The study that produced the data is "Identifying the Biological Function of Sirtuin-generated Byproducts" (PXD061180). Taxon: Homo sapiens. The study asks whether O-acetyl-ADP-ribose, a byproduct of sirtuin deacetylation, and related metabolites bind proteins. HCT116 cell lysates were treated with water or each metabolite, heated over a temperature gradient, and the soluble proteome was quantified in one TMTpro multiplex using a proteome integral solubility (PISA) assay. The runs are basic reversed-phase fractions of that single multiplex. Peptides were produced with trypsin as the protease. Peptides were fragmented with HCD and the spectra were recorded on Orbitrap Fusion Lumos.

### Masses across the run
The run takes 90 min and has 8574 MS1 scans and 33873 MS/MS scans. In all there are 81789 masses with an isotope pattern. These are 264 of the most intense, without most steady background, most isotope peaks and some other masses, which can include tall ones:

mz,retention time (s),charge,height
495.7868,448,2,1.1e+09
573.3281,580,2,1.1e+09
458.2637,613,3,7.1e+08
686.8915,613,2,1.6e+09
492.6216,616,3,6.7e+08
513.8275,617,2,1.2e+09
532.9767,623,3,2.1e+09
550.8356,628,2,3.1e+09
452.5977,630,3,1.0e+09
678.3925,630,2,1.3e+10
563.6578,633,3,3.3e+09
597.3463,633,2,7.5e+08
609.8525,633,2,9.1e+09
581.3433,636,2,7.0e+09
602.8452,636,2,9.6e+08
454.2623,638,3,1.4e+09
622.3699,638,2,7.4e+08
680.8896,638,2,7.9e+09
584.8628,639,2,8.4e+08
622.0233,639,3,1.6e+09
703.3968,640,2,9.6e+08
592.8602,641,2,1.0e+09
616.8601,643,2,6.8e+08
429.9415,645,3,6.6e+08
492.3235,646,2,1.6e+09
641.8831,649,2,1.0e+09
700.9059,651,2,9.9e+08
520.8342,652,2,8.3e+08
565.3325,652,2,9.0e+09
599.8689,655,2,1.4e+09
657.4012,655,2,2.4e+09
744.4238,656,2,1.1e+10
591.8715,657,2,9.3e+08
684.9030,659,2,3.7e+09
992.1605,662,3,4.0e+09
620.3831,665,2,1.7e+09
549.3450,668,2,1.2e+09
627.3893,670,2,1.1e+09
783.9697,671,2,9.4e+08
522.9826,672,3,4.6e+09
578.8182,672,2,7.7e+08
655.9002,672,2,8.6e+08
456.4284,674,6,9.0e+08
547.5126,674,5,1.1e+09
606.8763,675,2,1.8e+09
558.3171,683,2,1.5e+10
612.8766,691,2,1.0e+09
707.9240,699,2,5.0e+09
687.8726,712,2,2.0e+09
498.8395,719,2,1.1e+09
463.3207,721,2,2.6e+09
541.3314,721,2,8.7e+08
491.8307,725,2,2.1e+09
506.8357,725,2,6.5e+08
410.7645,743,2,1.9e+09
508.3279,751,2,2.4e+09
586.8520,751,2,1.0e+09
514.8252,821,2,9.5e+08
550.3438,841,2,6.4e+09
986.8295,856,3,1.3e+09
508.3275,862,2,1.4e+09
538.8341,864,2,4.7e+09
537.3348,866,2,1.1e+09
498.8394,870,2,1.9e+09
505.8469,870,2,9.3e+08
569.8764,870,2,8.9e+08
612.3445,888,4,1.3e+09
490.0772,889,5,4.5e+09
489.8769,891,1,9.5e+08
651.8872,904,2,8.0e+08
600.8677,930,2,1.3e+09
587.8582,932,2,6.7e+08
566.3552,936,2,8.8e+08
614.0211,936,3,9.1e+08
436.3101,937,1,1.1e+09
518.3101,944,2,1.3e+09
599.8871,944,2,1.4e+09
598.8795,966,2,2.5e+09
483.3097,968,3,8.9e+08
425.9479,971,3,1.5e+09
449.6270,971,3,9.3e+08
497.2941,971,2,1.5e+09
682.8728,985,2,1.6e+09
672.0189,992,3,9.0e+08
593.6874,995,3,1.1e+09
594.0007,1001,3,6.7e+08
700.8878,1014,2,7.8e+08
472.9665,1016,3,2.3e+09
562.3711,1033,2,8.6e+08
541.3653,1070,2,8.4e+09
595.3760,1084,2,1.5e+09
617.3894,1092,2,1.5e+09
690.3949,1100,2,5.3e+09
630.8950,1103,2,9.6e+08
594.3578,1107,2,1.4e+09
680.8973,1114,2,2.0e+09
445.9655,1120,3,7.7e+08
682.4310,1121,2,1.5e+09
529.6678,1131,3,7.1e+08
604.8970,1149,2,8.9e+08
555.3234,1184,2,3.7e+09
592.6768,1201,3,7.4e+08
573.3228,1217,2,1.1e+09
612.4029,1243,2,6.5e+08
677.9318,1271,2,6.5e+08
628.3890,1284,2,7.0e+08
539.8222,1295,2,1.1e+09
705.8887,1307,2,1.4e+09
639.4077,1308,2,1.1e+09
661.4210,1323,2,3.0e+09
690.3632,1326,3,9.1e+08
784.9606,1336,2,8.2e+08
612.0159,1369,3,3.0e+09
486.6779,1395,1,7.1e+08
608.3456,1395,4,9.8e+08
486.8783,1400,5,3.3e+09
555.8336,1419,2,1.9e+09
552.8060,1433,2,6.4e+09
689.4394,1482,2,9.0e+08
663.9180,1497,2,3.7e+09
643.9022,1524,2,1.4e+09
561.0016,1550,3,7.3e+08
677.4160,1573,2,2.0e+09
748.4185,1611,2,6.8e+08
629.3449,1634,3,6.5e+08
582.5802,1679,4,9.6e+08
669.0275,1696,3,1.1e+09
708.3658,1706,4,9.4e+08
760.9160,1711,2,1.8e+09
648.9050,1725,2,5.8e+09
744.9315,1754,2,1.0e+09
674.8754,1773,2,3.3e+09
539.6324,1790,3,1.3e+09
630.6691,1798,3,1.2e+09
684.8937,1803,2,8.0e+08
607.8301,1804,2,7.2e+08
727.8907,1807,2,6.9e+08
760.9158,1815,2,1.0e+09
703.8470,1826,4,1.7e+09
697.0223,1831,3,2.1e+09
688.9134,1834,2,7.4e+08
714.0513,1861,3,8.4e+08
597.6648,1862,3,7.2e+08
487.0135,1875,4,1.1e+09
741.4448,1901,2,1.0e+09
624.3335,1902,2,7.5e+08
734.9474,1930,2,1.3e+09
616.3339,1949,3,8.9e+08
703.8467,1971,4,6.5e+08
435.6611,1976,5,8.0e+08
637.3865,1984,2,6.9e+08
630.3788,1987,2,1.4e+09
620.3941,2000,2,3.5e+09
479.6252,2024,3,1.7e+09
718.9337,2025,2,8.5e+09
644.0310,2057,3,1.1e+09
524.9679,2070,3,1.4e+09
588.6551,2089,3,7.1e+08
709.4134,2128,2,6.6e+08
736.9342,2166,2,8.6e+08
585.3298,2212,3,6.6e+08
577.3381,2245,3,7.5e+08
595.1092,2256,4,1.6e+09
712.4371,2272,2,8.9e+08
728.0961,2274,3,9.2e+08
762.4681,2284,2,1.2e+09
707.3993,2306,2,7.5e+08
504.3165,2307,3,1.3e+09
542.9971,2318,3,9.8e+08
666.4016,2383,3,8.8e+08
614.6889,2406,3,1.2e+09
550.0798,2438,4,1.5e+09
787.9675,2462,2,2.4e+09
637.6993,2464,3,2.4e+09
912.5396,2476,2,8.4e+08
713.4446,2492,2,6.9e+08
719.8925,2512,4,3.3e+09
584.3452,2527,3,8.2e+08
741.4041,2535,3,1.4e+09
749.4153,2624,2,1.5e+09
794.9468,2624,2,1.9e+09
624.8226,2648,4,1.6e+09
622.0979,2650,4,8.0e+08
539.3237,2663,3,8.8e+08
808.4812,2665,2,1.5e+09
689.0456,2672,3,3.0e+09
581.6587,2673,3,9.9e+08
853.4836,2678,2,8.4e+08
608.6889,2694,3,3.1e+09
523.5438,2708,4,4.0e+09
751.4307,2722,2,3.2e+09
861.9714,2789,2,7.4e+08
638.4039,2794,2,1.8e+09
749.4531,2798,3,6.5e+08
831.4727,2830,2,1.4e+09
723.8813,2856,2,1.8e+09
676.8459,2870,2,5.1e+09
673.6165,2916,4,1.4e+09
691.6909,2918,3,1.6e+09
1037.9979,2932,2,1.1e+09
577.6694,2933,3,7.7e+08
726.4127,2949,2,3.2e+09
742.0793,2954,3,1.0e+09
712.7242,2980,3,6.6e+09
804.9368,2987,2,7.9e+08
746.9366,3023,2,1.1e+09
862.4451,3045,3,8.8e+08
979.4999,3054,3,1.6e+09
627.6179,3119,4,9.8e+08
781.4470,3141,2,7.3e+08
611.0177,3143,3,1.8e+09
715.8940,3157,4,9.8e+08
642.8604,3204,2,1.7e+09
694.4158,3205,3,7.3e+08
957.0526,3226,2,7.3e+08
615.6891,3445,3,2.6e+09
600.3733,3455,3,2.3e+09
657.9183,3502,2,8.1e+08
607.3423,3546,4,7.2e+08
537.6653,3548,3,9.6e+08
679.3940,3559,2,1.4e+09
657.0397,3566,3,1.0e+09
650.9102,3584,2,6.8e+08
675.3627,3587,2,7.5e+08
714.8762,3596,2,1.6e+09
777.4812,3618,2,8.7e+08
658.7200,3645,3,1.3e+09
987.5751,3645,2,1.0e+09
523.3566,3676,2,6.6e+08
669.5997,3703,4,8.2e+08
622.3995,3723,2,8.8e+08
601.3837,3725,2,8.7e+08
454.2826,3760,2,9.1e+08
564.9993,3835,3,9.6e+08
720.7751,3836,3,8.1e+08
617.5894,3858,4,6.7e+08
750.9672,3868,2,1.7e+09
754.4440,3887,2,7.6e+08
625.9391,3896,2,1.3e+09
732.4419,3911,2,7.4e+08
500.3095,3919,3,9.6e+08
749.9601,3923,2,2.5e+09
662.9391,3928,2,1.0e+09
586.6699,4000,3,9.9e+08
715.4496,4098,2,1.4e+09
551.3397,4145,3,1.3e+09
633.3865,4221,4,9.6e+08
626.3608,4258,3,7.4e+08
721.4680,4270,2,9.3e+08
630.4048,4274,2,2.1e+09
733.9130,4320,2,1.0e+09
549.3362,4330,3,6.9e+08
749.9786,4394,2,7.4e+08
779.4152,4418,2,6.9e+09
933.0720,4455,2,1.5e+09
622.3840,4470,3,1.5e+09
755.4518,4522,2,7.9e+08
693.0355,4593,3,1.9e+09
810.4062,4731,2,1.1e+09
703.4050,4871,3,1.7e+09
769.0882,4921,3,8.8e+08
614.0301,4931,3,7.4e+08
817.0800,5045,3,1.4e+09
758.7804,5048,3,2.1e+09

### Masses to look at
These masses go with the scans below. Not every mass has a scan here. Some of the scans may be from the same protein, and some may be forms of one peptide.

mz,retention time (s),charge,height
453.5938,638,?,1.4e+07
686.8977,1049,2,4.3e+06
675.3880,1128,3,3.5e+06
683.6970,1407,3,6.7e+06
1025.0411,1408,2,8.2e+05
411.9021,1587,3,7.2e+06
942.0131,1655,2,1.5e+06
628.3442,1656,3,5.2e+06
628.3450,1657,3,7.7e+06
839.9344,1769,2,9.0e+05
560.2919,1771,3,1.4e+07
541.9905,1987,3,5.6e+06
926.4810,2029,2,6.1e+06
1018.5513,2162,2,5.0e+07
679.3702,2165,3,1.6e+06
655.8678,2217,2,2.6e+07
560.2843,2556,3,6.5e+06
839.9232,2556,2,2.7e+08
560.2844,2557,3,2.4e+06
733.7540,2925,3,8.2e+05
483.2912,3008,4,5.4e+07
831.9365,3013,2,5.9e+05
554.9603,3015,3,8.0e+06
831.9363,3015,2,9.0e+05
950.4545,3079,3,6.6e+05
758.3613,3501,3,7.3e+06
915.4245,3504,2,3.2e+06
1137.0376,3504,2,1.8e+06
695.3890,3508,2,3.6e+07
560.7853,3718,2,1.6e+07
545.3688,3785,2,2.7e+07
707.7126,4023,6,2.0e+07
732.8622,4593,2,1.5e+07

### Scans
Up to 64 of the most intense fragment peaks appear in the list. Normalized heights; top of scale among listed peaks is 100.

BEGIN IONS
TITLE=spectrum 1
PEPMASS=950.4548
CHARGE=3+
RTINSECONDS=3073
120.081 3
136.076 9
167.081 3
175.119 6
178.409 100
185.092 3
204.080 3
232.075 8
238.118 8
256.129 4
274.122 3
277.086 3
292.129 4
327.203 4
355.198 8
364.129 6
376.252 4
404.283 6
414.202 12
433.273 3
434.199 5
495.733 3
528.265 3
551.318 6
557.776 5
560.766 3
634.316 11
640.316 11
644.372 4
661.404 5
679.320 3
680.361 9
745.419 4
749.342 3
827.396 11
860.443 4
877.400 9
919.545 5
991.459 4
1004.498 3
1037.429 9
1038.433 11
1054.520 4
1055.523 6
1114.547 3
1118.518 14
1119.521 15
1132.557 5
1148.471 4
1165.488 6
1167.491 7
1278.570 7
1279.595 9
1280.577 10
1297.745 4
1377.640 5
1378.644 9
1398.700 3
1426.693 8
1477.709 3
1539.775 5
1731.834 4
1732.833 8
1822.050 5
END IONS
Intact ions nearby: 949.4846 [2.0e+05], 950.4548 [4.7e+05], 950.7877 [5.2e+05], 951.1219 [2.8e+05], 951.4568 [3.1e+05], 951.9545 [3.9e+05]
Assignment: (tmtpro)-VM(ox)EM(ox)YQPSAVVLQC(cam)GADSLSGDR
Conf.: 99%
Protein: Histone deacetylase 2 (HDAC2, Q92769)
Marked peaks: 1119.521 b6 M+1, 1118.518 b6, 1038.433 y10 M+1, 827.396 b4, 634.316 y6, 680.361 b3, 877.400 y9, 1037.429 y10, 136.076 Imm-Y, 238.118 int(PSA-H2O), 355.198 int(PSAV), 1278.570 y12, 551.318 b2, 404.283 b1, 1165.488 y11, 175.119 y1, 1377.640 y13, 434.199 y4, 256.129 int(PSA), 1148.471 y11-NH3, 1054.520 b6-CH4SO, 1731.834 y17, 749.342 y7

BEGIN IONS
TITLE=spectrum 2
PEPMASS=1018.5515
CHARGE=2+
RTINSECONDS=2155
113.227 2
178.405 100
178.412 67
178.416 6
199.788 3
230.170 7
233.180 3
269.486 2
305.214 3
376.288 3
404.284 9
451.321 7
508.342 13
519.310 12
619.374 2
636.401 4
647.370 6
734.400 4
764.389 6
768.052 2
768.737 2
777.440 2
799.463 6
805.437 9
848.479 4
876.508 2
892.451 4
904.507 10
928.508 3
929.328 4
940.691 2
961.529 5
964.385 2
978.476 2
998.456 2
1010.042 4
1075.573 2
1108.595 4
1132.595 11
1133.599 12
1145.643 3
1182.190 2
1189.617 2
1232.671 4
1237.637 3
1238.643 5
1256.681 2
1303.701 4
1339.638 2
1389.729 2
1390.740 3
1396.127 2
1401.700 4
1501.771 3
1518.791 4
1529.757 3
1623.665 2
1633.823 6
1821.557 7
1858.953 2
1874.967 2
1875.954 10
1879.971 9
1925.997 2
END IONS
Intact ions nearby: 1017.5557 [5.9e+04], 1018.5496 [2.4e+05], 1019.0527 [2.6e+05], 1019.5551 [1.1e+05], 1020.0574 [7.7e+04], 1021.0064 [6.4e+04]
Assignment: (tmtpro)-VDQSAVGFEYQGK(tmtpro)
Conf.: 99%
Protein: Src substrate cortactin (CTTN, Q14247)
Marked peaks: 508.342 y2, 1133.599 y7 M+1, 519.310 b2, 1132.595 y7, 904.507 b6, 805.437 b5, 404.284 b1, 451.321 y1, 799.463 y4, 647.370 b3, 961.529 b7, 636.401 y3, 734.400 b4, 1010.042 parent-NH3^2, 1108.595 b8, 376.288 a1, 305.214 tag ion, 928.508 y5, 1237.637 b9, 1390.740 y10 M+1, 619.374 a3, 1389.729 y10, 777.440 a5, 1075.573 y6, 876.508 a6

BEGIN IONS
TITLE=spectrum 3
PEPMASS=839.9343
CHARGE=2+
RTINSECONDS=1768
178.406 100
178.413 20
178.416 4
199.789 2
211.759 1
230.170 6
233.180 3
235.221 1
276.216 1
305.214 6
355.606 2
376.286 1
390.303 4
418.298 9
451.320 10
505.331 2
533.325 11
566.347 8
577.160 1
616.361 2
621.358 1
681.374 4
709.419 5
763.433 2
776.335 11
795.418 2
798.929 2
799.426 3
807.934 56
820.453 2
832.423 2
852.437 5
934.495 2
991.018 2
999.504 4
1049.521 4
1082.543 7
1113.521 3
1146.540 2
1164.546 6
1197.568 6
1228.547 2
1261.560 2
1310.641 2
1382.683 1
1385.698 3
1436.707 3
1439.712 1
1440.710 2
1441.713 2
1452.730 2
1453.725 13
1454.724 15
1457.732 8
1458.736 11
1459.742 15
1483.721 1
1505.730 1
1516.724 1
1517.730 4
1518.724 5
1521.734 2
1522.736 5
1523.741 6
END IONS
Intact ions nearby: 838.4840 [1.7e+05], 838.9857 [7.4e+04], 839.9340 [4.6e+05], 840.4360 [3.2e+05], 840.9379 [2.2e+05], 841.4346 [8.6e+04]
Assignment: (tmtpro)-LDM(ox)FGNDDK(tmtpro)
Conf.: 99%
Protein: Lipopolysaccharide-responsive and beige-like anchor protein (LRBA, P50851)
Marked peaks: 807.934 parent-CH4SO^2, 533.325 b2, 451.320 y1, 418.298 b1, 566.347 y2, 1082.543 y7-CH4SO, 305.214 tag ion, 1164.546 b8-CH4SO, 1197.568 y8-CH4SO, 852.437 y5, 999.504 y6, 390.303 a1, 1049.521 b7-CH4SO, 681.374 y3, 1113.521 b7, 505.331 a2, 1228.547 b8, 795.418 y4, 1146.540 y7, 820.453 b5-CH4SO, 934.495 b6-CH4SO, 1261.560 y8, 616.361 b3-CH4SO, 763.433 b4-CH4SO

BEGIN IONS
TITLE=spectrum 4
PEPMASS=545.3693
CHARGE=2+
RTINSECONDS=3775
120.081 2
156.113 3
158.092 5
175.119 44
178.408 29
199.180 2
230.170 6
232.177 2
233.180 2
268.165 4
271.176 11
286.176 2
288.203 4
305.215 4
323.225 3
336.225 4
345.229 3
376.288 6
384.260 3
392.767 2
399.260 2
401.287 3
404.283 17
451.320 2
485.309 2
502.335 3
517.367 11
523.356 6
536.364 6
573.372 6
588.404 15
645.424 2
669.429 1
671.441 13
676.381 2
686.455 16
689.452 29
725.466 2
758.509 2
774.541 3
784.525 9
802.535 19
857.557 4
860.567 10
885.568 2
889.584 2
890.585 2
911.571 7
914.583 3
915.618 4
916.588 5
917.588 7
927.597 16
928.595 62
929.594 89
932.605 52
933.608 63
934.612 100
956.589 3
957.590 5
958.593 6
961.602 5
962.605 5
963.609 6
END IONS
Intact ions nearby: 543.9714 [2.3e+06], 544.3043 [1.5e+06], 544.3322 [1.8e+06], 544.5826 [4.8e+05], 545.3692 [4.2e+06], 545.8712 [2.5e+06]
Assignment: (tmtpro)-VIATLLR
Conf.: 95%
Protein: Lipopolysaccharide-responsive and beige-like anchor protein (LRBA, P50851) (or a close relative)
Marked peaks: 175.119 y1, 689.452 b4, 802.535 b5, 404.283 b1, 686.455 y6, 588.404 b3, 671.441 b4-H2O, 271.176 y2-NH3, 517.367 b2, 784.525 b5-H2O, 573.372 y5, 376.288 a1, 536.364 parent-H2O^2, 158.092 y1-NH3, 915.618 b6, 305.215 tag ion, 288.203 y2, 268.165 int(IAT-H2O), 774.541 a5, 384.260 y3-NH3, 502.335 y4, 401.287 y3, 399.260 int(IATL), 286.176 int(IAT), 485.309 y4-NH3, 669.429 y6-NH3

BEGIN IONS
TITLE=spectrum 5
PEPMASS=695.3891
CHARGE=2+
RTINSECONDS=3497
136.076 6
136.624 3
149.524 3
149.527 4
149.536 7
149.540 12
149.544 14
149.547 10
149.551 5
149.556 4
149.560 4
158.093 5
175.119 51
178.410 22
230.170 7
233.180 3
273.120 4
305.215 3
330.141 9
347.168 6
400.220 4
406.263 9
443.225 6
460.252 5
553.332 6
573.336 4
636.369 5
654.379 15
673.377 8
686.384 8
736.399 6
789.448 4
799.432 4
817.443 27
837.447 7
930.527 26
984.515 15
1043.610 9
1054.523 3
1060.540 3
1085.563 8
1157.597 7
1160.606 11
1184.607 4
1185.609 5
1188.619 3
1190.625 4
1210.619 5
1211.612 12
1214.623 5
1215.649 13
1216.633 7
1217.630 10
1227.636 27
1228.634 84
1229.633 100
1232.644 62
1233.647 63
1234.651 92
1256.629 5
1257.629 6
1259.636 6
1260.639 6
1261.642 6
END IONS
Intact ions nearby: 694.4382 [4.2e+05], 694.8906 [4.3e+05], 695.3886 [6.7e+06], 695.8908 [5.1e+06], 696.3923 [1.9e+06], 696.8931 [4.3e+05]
Assignment: (tmtpro)-TFTYLLGDR
Conf.: 99%
Protein: Persulfide dioxygenase ETHE1, mitochondrial (ETHE1, O95571)
Marked peaks: 175.119 y1, 817.443 b4, 930.527 b5, 654.379 b3, 984.515 y8, 1215.649 b8, 406.263 b1, 330.141 y3-NH3, 1043.610 b6, 686.384 parent-H2O^2, 837.447 y7, 443.225 y4-NH3, 136.076 Imm-Y, 553.332 b2, 347.168 y3, 736.399 y6, 460.252 y4, 158.093 y1-NH3, 636.369 b3-H2O, 273.120 y2-NH3, 573.336 y5, 789.448 a4, 799.432 b4-H2O, 305.215 tag ion

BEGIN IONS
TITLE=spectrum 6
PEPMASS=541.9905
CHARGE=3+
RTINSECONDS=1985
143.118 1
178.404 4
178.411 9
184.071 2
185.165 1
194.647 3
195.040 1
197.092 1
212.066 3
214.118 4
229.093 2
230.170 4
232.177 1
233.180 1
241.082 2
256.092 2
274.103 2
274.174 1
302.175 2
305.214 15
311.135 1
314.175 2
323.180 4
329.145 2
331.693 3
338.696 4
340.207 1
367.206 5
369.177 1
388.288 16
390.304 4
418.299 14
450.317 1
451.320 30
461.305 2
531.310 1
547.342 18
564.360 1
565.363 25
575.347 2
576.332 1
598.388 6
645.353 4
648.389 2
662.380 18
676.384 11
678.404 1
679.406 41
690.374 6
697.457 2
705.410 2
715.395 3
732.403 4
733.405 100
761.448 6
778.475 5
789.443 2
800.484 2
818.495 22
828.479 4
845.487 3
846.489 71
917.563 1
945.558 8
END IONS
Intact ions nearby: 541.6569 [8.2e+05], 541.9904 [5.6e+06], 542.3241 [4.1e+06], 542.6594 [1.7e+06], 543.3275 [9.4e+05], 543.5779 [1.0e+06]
Assignment: (tmtpro)-LEEGLVNNK(tmtpro)
Conf.: 99%
Protein: WD repeat-containing protein 36 (WDR36, Q8NI36)
Marked peaks: 733.405 b4, 846.489 b5, 679.406 y3, 451.320 y1, 565.363 y2, 818.495 a5, 662.380 y3-NH3, 547.342 b2, 305.214 tag ion, 418.299 b1, 676.384 b3, 945.558 b6, 761.448 y4-NH3, 778.475 y4, 214.118 int(VN), 828.479 b5-H2O, 390.304 a1, 331.693 y3-NH3^2, 715.395 b4-H2O, 648.389 a3, 229.093 int(NN), 705.410 a4, 917.563 a6, 340.207 y3^2

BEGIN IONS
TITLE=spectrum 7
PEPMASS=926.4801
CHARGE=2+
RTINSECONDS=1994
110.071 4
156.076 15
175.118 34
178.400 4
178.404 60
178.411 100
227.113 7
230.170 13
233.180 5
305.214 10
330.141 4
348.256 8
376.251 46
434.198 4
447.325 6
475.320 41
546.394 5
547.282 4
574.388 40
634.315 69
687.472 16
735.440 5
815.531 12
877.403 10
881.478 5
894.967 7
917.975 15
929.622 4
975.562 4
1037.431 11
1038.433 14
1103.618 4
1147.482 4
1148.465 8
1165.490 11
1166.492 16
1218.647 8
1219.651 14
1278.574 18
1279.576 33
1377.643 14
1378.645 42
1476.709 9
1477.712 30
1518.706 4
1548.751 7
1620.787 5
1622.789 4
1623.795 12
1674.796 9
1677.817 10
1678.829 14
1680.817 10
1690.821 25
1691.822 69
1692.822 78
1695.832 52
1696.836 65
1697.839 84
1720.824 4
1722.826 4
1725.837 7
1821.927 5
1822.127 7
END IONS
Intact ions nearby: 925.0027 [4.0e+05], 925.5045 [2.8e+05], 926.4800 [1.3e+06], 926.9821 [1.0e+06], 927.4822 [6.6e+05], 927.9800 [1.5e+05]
Relative to scan 1, this peptide measures about 997.40 Da lighter. Recurring here: scan 1's y1, y4, y6, y9, y10, y11, y12 and y13.
Assignment: (tmtpro)-AVVLQC(cam)GADSLSGDR
Conf.: 99%
Protein: Histone deacetylase 2 (HDAC2, Q92769)
Marked peaks: 634.315 y6, 376.251 b1, 475.320 b2, 574.388 b3, 175.118 y1, 1278.574 y12, 1166.492 y11 M+1, 687.472 b4, 917.975 parent-NH3^2, 1377.643 y13, 815.531 b5, 1165.490 y11, 1037.431 y10, 305.214 tag ion, 877.403 y9, 1476.709 y14, 1148.465 y11-NH3, 348.256 a1, 1218.647 b9, 447.325 a2, 546.394 a3, 547.282 y5, 1103.618 b8, 975.562 b6, 1147.482 y11-H2O, 330.141 y3-NH3, 434.198 y4

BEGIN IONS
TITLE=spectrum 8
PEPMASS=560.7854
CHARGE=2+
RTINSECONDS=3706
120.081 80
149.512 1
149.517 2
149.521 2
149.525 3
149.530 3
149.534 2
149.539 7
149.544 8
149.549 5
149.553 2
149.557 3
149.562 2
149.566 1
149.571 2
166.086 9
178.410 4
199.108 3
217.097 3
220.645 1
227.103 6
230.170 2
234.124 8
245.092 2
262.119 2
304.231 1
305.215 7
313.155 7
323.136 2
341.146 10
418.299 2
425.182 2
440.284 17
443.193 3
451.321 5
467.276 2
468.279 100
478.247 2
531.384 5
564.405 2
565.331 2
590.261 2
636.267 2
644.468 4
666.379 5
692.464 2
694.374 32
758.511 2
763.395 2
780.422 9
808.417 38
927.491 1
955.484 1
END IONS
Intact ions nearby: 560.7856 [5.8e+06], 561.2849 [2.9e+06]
Assignment: (tmtpro)-YGPDAFF
Conf.: 70%
Could also be: something unlisted 30%
Protein: Lipopolysaccharide-responsive and beige-like anchor protein (LRBA, P50851), if the peptide is right
Marked peaks: 468.279 b1, 120.081 Imm-F, 808.417 b5, 440.284 a1, 341.146 int(GPDA), 780.422 a5, 166.086 y1, 313.155 y2, 305.215 tag ion, 927.491 a6, 955.484 b6

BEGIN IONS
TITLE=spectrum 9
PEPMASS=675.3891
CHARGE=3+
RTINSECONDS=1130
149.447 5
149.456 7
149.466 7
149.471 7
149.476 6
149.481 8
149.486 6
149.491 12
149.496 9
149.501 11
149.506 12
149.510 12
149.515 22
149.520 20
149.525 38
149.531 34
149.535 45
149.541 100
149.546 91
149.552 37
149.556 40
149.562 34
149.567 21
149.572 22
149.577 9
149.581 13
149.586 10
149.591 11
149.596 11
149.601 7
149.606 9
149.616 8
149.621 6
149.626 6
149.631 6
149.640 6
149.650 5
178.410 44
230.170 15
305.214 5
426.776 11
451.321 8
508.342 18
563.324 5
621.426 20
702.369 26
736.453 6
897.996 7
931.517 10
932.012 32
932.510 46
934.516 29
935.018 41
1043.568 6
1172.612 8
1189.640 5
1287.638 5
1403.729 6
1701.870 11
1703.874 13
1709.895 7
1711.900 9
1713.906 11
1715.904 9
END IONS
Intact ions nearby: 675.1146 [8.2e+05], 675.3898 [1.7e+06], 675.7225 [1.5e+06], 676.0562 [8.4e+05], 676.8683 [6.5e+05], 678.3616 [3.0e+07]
Assignment: (tmtpro)-K(tmtpro)DEGSYDLGK(tmtpro)
Conf.: 90%
Protein: Syndecan-4 (SDC4, P31431)
Marked peaks: 702.369 b7^2, 621.426 y3, 508.342 y2, 426.776 b2^2, 1172.612 y8, 451.321 y1, 736.453 y4, 1403.729 b7, 1043.568 y7, 305.214 tag ion, 1287.638 y9, 563.324 b5^2

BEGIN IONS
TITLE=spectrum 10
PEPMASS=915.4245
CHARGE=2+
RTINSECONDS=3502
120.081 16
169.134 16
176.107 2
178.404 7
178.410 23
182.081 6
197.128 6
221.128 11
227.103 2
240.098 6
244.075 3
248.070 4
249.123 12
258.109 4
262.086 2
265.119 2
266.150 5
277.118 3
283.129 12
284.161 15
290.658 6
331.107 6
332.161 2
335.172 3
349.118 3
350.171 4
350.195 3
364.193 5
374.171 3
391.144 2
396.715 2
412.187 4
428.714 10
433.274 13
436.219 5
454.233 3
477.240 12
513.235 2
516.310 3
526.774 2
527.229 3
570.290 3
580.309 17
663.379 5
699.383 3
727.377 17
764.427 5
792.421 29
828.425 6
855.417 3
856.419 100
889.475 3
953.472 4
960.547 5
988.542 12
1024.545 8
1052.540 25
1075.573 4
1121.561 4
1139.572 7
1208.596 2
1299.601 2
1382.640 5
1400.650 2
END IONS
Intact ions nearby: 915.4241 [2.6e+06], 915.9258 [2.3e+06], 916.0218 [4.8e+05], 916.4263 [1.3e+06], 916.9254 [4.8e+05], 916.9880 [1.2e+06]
Assignment: (tmtpro)-QM(ox)FEPVSC(cam)TFTY
Conf.: 99%
Protein: Persulfide dioxygenase ETHE1, mitochondrial (ETHE1, O95571)
Marked peaks: 856.419 b4, 792.421 b4-CH4SO, 1052.540 b6, 580.309 b2, 727.377 b3, 169.134 int(PV-CO), 120.081 Imm-F, 284.161 int(PVS), 433.274 b1, 249.123 int(TF), 283.129 y2, 988.542 b6-CH4SO, 221.128 int(TF-CO), 1024.545 a6, 1139.572 b7, 197.128 int(PV), 182.081 y1, 828.425 a4, 331.107 int(SC(cam)T-H2O), 266.150 int(PVS-H2O), 663.379 b3-CH4SO, 1382.640 b9-H2O, 248.070 int(SC(cam)), 1075.573 b7-CH4SO, 1121.561 b7-H2O, 350.171 int(TFT), 953.472 b5, 412.187 y3-H2O, 349.118 int(SC(cam)T), 889.475 b5-CH4SO, 699.383 a3, 277.118 int(FE), 516.310 b2-CH4SO, 374.171 int(FEP), 244.075 int(C(cam)T-H2O), 513.235 y4-H2O, 1400.650 b9, 332.161 int(TFT-H2O), 265.119 y2-H2O, 227.103 int(EP), 1299.601 b8, 262.086 int(C(cam)T)

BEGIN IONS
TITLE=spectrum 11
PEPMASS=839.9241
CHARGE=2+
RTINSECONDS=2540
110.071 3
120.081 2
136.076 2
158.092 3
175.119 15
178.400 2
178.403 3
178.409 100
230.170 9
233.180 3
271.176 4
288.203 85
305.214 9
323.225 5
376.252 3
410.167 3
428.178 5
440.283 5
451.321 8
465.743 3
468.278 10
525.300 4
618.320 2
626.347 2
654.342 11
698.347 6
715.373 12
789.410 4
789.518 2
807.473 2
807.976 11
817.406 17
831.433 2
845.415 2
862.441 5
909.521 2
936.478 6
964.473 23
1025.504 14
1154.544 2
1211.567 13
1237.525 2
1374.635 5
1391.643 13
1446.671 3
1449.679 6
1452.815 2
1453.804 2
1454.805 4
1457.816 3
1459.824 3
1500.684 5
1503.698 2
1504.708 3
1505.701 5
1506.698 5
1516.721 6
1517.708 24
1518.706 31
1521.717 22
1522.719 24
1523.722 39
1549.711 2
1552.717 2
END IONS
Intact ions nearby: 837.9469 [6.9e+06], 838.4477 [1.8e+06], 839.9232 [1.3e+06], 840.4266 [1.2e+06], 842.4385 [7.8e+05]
Assignment: (tmtpro)-YGEYFPGTGDLR
Conf.: 99%
Protein: Histone deacetylase 2 (HDAC2, Q92769) (or a close relative)
Marked peaks: 288.203 y2, 964.473 b5, 817.406 b4, 175.119 y1, 1025.504 y9, 1391.643 b10, 1211.567 y11, 715.373 y7, 654.342 b3, 468.278 b1, 305.214 tag ion, 936.478 a5, 698.347 y7-NH3, 862.441 y8, 440.283 a1, 428.178 int(PGTGD), 271.176 y2-NH3, 525.300 b2, 789.410 a4, 158.092 y1-NH3, 618.320 y6, 136.076 Imm-Y, 120.081 Imm-F, 845.415 y8-NH3, 626.347 a3, 1154.544 y10

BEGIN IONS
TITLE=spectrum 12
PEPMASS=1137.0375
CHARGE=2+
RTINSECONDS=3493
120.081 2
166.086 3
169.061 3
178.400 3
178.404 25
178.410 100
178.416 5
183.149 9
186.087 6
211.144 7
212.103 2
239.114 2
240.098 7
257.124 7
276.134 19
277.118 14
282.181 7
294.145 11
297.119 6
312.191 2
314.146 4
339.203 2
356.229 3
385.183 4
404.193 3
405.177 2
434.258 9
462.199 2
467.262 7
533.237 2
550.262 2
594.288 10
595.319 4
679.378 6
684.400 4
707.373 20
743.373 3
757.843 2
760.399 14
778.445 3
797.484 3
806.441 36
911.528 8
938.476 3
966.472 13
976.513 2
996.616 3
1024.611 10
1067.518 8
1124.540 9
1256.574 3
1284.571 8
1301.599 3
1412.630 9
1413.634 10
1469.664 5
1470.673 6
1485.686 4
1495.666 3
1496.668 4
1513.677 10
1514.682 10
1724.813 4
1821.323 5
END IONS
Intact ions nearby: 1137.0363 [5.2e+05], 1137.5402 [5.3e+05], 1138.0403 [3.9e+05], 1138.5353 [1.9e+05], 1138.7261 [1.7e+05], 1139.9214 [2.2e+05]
Assignment: (tmtpro)-EC(cam)LVC(cam)TGC(cam)QTPLAGQQF
Conf.: 99%
Protein: Four and a half LIM domains protein 3 (FHL3, Q13643)
Marked peaks: 806.441 b4, 707.373 b3, 276.134 y2-H2O, 277.118 y2-NH3, 760.399 y7, 966.472 b5, 294.145 y2, 1413.634 b9 M+1, 1514.682 b10 M+1, 594.288 b2, 1513.677 b10, 1412.630 b9, 1124.540 b7, 434.258 b1, 1067.518 b6, 1284.571 b8, 467.262 int(PLAGQ), 282.181 int(PLA), 257.124 int(AGQ), 679.378 a3, 1496.668 b10-H2O M+1, 595.319 int(PLAGQQ), 385.183 int(AGQQ), 314.146 int(GQQ), 1485.686 a10, 1495.666 b10-H2O, 938.476 a5, 778.445 a4, 166.086 y1, 1256.574 a8, 404.193 y3-H2O, 743.373 y7-NH3, 120.081 Imm-F, 462.199 y4-NH3, 550.262 y5, 533.237 y5-NH3, 339.203 int(PLAG), 312.191 int(TPL), 405.177 y3-NH3

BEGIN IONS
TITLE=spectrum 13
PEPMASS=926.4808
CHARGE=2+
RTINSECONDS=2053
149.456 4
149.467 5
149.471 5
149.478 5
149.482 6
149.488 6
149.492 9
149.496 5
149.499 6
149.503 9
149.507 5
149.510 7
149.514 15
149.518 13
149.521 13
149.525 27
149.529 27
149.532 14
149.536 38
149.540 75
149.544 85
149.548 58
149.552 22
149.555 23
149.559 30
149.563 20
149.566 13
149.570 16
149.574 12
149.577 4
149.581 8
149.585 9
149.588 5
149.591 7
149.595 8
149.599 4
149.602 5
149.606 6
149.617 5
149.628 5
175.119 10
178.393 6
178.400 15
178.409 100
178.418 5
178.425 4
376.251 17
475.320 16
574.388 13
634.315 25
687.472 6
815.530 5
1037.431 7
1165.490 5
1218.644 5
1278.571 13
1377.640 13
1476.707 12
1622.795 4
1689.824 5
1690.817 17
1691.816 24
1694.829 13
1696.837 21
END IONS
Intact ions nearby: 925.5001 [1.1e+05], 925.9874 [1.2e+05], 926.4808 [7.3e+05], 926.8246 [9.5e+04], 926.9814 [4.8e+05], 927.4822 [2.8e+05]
Same precursor as scan 7. Recurring here: that scan's b9, y1, y6, y10, y11, y12, y13 and y14.
Assignment: (tmtpro)-AVVLQC(cam)GADSLSGDR
Conf.: 90%
Protein: Histone deacetylase 2 (HDAC2, Q92769)
Marked peaks: 634.315 y6, 376.251 b1, 475.320 b2, 574.388 b3, 1377.640 y13, 1278.571 y12, 1476.707 y14, 175.119 y1, 1037.431 y10, 687.472 b4, 1165.490 y11, 1218.644 b9, 815.530 b5

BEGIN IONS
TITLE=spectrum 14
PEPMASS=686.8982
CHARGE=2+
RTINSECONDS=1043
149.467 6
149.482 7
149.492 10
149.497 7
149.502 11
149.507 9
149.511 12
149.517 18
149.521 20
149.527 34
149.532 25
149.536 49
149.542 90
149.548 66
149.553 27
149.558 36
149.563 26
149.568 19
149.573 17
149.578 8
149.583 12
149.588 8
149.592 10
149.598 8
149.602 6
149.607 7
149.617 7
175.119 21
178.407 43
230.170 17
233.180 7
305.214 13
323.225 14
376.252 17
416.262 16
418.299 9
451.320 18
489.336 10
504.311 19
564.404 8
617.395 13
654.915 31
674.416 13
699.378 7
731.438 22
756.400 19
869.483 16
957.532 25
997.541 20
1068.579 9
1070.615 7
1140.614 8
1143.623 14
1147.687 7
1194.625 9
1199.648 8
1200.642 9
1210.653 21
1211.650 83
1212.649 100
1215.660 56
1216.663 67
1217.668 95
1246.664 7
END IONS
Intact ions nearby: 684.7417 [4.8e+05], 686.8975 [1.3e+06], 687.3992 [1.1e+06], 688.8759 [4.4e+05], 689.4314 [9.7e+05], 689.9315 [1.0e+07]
Assignment: (tmtpro)-AQLGGPELQR
Conf.: 90%
Protein: Peptide deformylase, mitochondrial (PDF, Q9HBH1)
Marked peaks: 957.532 b7, 731.438 b5, 175.119 y1, 997.541 y9, 756.400 y7, 504.311 b2, 376.252 b1, 416.262 y3, 869.483 y8, 617.395 b3, 674.416 b4, 305.214 tag ion, 1070.615 b8, 699.378 y6

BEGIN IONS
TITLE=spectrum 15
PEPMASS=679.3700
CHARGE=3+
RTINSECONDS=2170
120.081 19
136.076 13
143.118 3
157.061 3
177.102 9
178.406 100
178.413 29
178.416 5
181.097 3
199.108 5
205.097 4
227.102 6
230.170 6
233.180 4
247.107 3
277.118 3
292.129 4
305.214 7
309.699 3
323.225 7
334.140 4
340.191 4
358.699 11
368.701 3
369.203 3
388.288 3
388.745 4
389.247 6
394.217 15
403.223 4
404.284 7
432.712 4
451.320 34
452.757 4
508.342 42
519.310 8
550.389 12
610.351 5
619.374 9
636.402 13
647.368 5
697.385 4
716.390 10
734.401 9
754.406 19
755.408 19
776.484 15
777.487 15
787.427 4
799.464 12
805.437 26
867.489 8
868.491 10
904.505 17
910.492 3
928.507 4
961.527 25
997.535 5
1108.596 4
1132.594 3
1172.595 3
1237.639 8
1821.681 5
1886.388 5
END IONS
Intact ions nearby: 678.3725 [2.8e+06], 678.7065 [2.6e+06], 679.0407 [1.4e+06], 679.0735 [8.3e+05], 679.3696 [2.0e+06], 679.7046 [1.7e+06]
Same neutral mass as scan 2, in a different charge state and at about the same time. Shared peaks include that scan's b8, b9, y1, y2, y3, y4, y5 and y7.
Assignment: (tmtpro)-VDQSAVGFEYQGK(tmtpro)
Conf.: 99%
Protein: Src substrate cortactin (CTTN, Q14247)
Marked peaks: 508.342 y2, 451.320 y1, 805.437 b5, 961.527 b7, 120.081 Imm-F, 904.505 b6, 636.402 y3, 136.076 Imm-Y, 799.464 y4, 716.390 b4-H2O, 734.401 b4, 619.374 a3, 177.102 int(GF-CO), 1237.639 b9, 519.310 b2, 404.284 b1, 305.214 tag ion, 647.368 b3, 334.140 int(GFE), 787.427 b5-H2O, 1108.596 b8, 205.097 int(GF), 928.507 y5, 292.129 int(YQ), 910.492 y5-H2O, 1132.594 y7, 277.118 int(FE)

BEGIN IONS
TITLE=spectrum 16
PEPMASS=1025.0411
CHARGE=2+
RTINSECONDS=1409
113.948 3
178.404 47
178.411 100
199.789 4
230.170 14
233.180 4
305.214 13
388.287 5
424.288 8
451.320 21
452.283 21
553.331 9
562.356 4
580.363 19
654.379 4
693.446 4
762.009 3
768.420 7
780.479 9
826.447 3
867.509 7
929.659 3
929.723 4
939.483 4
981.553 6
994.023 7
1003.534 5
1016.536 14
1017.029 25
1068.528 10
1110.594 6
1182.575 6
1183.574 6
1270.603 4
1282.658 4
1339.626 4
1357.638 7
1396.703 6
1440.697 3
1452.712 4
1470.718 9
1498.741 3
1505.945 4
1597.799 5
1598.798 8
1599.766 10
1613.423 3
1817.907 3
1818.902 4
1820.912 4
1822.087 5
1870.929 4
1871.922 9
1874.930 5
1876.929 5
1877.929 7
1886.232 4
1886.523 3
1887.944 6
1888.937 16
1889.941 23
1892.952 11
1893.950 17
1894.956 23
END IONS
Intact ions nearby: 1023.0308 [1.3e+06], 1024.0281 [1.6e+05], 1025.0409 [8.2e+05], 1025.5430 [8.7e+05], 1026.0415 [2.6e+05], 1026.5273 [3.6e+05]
Assignment: (tmtpro)-FTTNGNENSSIEK(tmtpro)
Conf.: 99%
Protein: Lipopolysaccharide-responsive and beige-like anchor protein (LRBA, P50851)
Marked peaks: 1017.029 parent-NH3^2 M+1, 452.283 b1, 451.320 y1, 580.363 y2, 1016.536 parent-NH3^2, 305.214 tag ion, 1068.528 b7, 553.331 b2, 780.479 y4, 1598.798 y12 M+1, 424.288 a1, 867.509 y5, 768.420 b4, 981.553 y6, 1183.574 b8 M+1, 1110.594 y7, 1182.575 b8, 1597.799 y12, 562.356 y2-H2O, 939.483 b6, 693.446 y3, 654.379 b3

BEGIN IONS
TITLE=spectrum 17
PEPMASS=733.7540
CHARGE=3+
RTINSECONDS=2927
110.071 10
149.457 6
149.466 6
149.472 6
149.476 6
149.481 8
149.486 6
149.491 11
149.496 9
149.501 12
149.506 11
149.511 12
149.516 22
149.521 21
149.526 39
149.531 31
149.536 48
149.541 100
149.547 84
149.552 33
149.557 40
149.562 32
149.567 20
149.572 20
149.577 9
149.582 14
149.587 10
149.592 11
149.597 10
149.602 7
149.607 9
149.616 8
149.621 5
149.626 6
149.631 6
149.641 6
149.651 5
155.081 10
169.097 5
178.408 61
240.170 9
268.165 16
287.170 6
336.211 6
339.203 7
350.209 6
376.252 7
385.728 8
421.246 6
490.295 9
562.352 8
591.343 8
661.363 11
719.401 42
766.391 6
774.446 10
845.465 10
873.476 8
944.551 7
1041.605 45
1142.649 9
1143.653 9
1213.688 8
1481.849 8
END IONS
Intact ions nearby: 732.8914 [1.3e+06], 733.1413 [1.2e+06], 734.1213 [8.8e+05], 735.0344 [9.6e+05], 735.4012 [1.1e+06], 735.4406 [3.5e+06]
Assignment: (tmtpro)-ANTQPGLATPAVITVTANR
Conf.: 99%
Protein: Lipopolysaccharide-responsive and beige-like anchor protein (LRBA, P50851)
Marked peaks: 1041.605 y10, 719.401 b4, 661.363 y6, 774.446 y7, 490.295 b2, 1143.653 y11 M+1, 1142.649 y11, 1213.688 y12, 591.343 b3, 873.476 b6, 376.252 b1, 944.551 y9

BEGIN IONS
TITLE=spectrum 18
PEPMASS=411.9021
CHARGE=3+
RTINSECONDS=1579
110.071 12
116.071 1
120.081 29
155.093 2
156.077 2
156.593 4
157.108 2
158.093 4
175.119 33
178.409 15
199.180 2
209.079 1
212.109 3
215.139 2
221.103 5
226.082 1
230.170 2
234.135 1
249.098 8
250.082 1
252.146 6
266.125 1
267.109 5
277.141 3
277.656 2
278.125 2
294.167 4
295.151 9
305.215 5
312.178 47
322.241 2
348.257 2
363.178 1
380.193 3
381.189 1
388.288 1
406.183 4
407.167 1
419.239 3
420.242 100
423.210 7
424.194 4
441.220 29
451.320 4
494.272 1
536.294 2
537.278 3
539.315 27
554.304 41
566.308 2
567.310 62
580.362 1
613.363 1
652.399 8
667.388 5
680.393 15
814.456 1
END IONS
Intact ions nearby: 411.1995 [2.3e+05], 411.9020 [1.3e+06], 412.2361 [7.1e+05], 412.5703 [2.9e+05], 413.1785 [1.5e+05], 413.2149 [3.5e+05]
Assignment: (tmtpro)-DFLLEHR
Conf.: 99%
Protein: Syntaxin-18 (STX18, Q9P2W9)
Marked peaks: 420.242 b1, 567.310 b2, 312.178 y2, 554.304 y4, 175.119 y1, 120.081 Imm-F, 441.220 y3, 539.315 a2, 680.393 b3, 110.071 Imm-H, 295.151 y2-NH3, 652.399 a3, 249.098 int(EH-H2O), 423.210 y3-H2O, 305.215 tag ion, 267.109 int(EH), 667.388 y5, 158.093 y1-NH3, 294.167 y2-H2O, 156.593 y2^2, 424.194 y3-NH3, 537.278 y4-NH3, 212.109 y3-H2O^2, 380.193 int(LEH), 277.656 y4^2, 157.108 y1-H2O, 536.294 y4-H2O, 814.456 y6

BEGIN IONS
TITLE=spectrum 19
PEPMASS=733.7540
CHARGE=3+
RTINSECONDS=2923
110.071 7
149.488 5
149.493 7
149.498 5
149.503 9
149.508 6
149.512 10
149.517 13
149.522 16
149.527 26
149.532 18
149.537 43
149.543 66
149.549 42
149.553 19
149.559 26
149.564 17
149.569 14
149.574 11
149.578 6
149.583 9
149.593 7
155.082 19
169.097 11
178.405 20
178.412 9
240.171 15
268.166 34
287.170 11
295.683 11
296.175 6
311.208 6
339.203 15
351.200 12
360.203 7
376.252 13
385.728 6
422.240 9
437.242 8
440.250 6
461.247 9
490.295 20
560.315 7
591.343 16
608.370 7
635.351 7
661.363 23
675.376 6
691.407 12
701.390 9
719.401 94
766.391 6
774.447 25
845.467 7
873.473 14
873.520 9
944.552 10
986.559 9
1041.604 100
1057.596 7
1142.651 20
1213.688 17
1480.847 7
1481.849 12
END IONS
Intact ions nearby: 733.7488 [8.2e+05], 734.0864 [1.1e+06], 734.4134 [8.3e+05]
Same precursor as scan 17 and at about the same time. The peaks in common include that scan's b4, b6, y6, y7, y9, y10, y11 and y12.
Assignment: (tmtpro)-ANTQPGLATPAVITVTANR
Conf.: 99%
Protein: Lipopolysaccharide-responsive and beige-like anchor protein (LRBA, P50851)
Marked peaks: 1041.604 y10, 719.401 b4, 268.166 int(PGL), 774.447 y7, 661.363 y6, 1142.651 y11, 490.295 b2, 1213.688 y12, 591.343 b3, 339.203 int(PGLA), 873.473 b6, 376.252 b1, 1481.849 y15 M+1, 691.407 a4, 944.552 y9, 873.520 y8, 701.390 b4-H2O, 986.559 b7, 461.247 y4, 560.315 y5, 1057.596 b8, 1480.847 y15, 440.250 int(PGLAT)

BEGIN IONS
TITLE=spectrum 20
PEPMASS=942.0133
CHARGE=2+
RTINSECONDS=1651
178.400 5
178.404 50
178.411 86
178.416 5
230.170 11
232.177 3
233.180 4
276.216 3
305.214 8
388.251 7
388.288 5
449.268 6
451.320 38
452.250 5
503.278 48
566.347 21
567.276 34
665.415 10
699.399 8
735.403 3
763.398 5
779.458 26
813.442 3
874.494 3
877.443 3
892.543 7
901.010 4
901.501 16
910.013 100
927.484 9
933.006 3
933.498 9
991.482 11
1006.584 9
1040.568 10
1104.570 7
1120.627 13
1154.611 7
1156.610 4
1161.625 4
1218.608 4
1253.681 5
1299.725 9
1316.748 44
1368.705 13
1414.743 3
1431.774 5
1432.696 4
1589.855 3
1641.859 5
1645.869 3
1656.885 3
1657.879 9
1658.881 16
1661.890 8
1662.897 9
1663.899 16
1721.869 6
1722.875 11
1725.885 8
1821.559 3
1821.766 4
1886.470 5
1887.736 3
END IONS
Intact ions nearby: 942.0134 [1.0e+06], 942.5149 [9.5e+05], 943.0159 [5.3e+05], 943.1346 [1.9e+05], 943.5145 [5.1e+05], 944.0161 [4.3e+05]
Assignment: (tmtpro)-M(ox)DPVNNINVDK(tmtpro)
Conf.: 99%
Protein: Lipopolysaccharide-responsive and beige-like anchor protein (LRBA, P50851)
Marked peaks: 910.013 parent-CH4SO^2, 503.278 b2-CH4SO, 1316.748 y9, 451.320 y1, 567.276 b2, 779.458 y4, 566.347 y2, 1368.705 b10-CH4SO, 1120.627 y7, 991.482 b6, 665.415 y3, 1040.568 b7-CH4SO, 927.484 b6-CH4SO, 1299.725 y9-NH3, 1006.584 y6, 933.498 parent-NH3^2, 699.399 b4-CH4SO, 305.214 tag ion, 892.543 y5, 1154.611 b8-CH4SO, 1104.570 b7, 1431.774 y10, 763.398 b4, 452.250 b1, 1253.681 b9-CH4SO, 1432.696 b10, 1218.608 b8, 813.442 b5-CH4SO, 933.006 parent-H2O^2, 877.443 b5, 735.403 a4, 1414.743 y10-NH3

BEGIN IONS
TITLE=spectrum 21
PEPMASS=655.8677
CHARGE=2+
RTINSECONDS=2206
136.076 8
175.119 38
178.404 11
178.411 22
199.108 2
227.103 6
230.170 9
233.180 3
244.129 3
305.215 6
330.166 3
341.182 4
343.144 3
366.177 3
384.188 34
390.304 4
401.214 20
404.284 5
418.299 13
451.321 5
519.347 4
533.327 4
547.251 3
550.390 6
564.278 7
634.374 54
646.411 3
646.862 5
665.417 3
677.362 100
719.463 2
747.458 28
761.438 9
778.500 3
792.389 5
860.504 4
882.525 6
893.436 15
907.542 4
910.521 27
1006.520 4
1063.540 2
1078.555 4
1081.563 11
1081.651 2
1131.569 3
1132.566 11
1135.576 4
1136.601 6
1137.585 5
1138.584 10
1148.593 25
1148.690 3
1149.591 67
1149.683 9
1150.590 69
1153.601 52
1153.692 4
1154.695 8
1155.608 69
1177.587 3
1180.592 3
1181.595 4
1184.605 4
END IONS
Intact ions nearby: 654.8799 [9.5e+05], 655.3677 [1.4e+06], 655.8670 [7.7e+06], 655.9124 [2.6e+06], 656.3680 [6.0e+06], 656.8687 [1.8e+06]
Assignment: (tmtpro)-LTDLYPER
Conf.: 99%
Protein: Septin-2 (SEPTIN2, Q15019)
Marked peaks: 677.362 y5, 634.374 b3, 175.119 y1, 384.188 y3-NH3, 747.458 b4, 910.521 b5, 401.214 y3, 893.436 y7, 418.299 b1, 136.076 Imm-Y, 564.278 y4, 882.525 a5, 227.103 int(PE), 305.215 tag ion, 792.389 y6, 646.862 parent-H2O^2, 390.304 a1, 519.347 b2, 547.251 y4-NH3, 330.166 int(TDL), 199.108 int(PE-CO), 719.463 a4

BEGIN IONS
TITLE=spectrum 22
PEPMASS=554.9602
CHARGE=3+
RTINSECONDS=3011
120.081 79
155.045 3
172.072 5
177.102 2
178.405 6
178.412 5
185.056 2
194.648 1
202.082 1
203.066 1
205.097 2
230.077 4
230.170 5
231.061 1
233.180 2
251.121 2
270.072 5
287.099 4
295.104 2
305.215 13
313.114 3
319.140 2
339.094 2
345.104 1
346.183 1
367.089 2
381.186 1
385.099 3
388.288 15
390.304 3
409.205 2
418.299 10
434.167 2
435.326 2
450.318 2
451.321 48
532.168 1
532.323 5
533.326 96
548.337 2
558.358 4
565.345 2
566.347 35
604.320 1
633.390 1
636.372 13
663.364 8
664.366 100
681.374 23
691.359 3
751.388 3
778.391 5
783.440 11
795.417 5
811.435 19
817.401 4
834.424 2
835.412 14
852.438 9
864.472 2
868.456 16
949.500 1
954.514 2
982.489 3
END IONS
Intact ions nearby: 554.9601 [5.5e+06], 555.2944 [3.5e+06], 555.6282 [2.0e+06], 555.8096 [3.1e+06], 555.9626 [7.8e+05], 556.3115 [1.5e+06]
Against scan 3, this peptide measures about 16.00 Da lighter. Shared peaks include scan 3's b1, b2, y1, y2, y3, y4 and y5.
Assignment: (tmtpro)-LDMFGNDDK(tmtpro)
Conf.: 99%
Protein: Lipopolysaccharide-responsive and beige-like anchor protein (LRBA, P50851)
Marked peaks: 664.366 b3, 533.326 b2, 120.081 Imm-F, 451.321 y1, 566.347 y2, 681.374 y3, 811.435 b4, 868.456 b5, 835.412 y5-NH3, 305.215 tag ion, 636.372 a3, 783.440 a4, 418.299 b1, 852.438 y5, 663.364 y3-H2O, 778.391 y4-NH3, 172.072 int(GN), 795.417 y4, 230.077 int(ND), 287.099 int(GND), 390.304 a1, 205.097 int(FG), 319.140 int(FGN), 834.424 y5-H2O, 548.337 y2-H2O, 177.102 int(FG-CO), 434.167 int(FGND), 231.061 int(DD), 203.066 int(DD-CO), 202.082 int(ND-CO), 345.104 int(NDD)

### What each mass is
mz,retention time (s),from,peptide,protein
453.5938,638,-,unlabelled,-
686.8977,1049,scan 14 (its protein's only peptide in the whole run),(tmtpro)-AQLGGPELQR,PDF (rests on one peptide)
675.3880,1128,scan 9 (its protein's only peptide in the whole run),(tmtpro)-K(tmtpro)DEGSYDLGK(tmtpro),SDC4 (rests on one peptide)
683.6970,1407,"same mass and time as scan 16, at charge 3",(tmtpro)-FTTNGNENSSIEK(tmtpro),LRBA
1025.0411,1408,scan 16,(tmtpro)-FTTNGNENSSIEK(tmtpro),LRBA
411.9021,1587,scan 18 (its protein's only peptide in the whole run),(tmtpro)-DFLLEHR,STX18 (rests on one peptide)
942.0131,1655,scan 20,(tmtpro)-M(ox)DPVNNINVDK(tmtpro),LRBA
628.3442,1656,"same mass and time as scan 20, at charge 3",(tmtpro)-M(ox)DPVNNINVDK(tmtpro),LRBA
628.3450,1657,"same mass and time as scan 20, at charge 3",(tmtpro)-M(ox)DPVNNINVDK(tmtpro),LRBA
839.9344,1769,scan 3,(tmtpro)-LDM(ox)FGNDDK(tmtpro),LRBA
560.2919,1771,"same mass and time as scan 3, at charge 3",(tmtpro)-LDM(ox)FGNDDK(tmtpro),LRBA
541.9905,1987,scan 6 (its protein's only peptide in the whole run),(tmtpro)-LEEGLVNNK(tmtpro),WDR36 (rests on one peptide)
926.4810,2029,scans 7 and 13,(tmtpro)-AVVLQC(cam)GADSLSGDR,HDAC2
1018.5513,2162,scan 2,(tmtpro)-VDQSAVGFEYQGK(tmtpro),CTTN
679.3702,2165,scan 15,(tmtpro)-VDQSAVGFEYQGK(tmtpro),CTTN
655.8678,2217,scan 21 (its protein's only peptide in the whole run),(tmtpro)-LTDLYPER,SEPTIN2 (rests on one peptide)
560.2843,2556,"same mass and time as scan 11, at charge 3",(tmtpro)-YGEYFPGTGDLR,HDAC2 (or a close relative)
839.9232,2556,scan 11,(tmtpro)-YGEYFPGTGDLR,HDAC2 (or a close relative)
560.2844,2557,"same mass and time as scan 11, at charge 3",(tmtpro)-YGEYFPGTGDLR,HDAC2 (or a close relative)
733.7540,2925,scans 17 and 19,(tmtpro)-ANTQPGLATPAVITVTANR,LRBA
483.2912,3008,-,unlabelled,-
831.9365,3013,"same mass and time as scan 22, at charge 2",(tmtpro)-LDMFGNDDK(tmtpro),LRBA
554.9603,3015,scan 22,(tmtpro)-LDMFGNDDK(tmtpro),LRBA
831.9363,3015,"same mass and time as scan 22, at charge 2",(tmtpro)-LDMFGNDDK(tmtpro),LRBA
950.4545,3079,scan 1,(tmtpro)-VM(ox)EM(ox)YQPSAVVLQC(cam)GADSLSGDR,HDAC2
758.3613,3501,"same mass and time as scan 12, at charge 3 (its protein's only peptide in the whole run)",(tmtpro)-EC(cam)LVC(cam)TGC(cam)QTPLAGQQF,FHL3 (rests on one peptide)
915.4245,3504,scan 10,(tmtpro)-QM(ox)FEPVSC(cam)TFTY,ETHE1
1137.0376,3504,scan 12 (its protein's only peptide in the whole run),(tmtpro)-EC(cam)LVC(cam)TGC(cam)QTPLAGQQF,FHL3 (rests on one peptide)
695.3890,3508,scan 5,(tmtpro)-TFTYLLGDR,ETHE1
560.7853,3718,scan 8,(tmtpro)-YGPDAFF (uncertain),"LRBA, if the peptide is right"
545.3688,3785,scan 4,(tmtpro)-VIATLLR,LRBA (or a close relative)
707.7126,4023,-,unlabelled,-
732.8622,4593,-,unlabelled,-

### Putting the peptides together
- Scans 1, 7, 11 and 13: 3 peptides of Histone deacetylase 2 (HDAC2, Q92769). These scans cover residues 202-213 and 249-271 of its 488 residues. 1 of the peptides could also come from a close relative.
- Scans 3, 4, 16, 17, 19, 20 and 22: 5 peptides of Lipopolysaccharide-responsive and beige-like anchor protein (LRBA, P50851). These scans cover residues 239-249, 821-827, 985-997, 1145-1153 and 2525-2543 of its 2863 residues. 1 of the peptides could also come from a close relative. Scan 8 may belong here too.
- Scans 5 and 10: 2 peptides of Persulfide dioxygenase ETHE1, mitochondrial (ETHE1, O95571). These scans cover residues 27-43 of its 254 residues.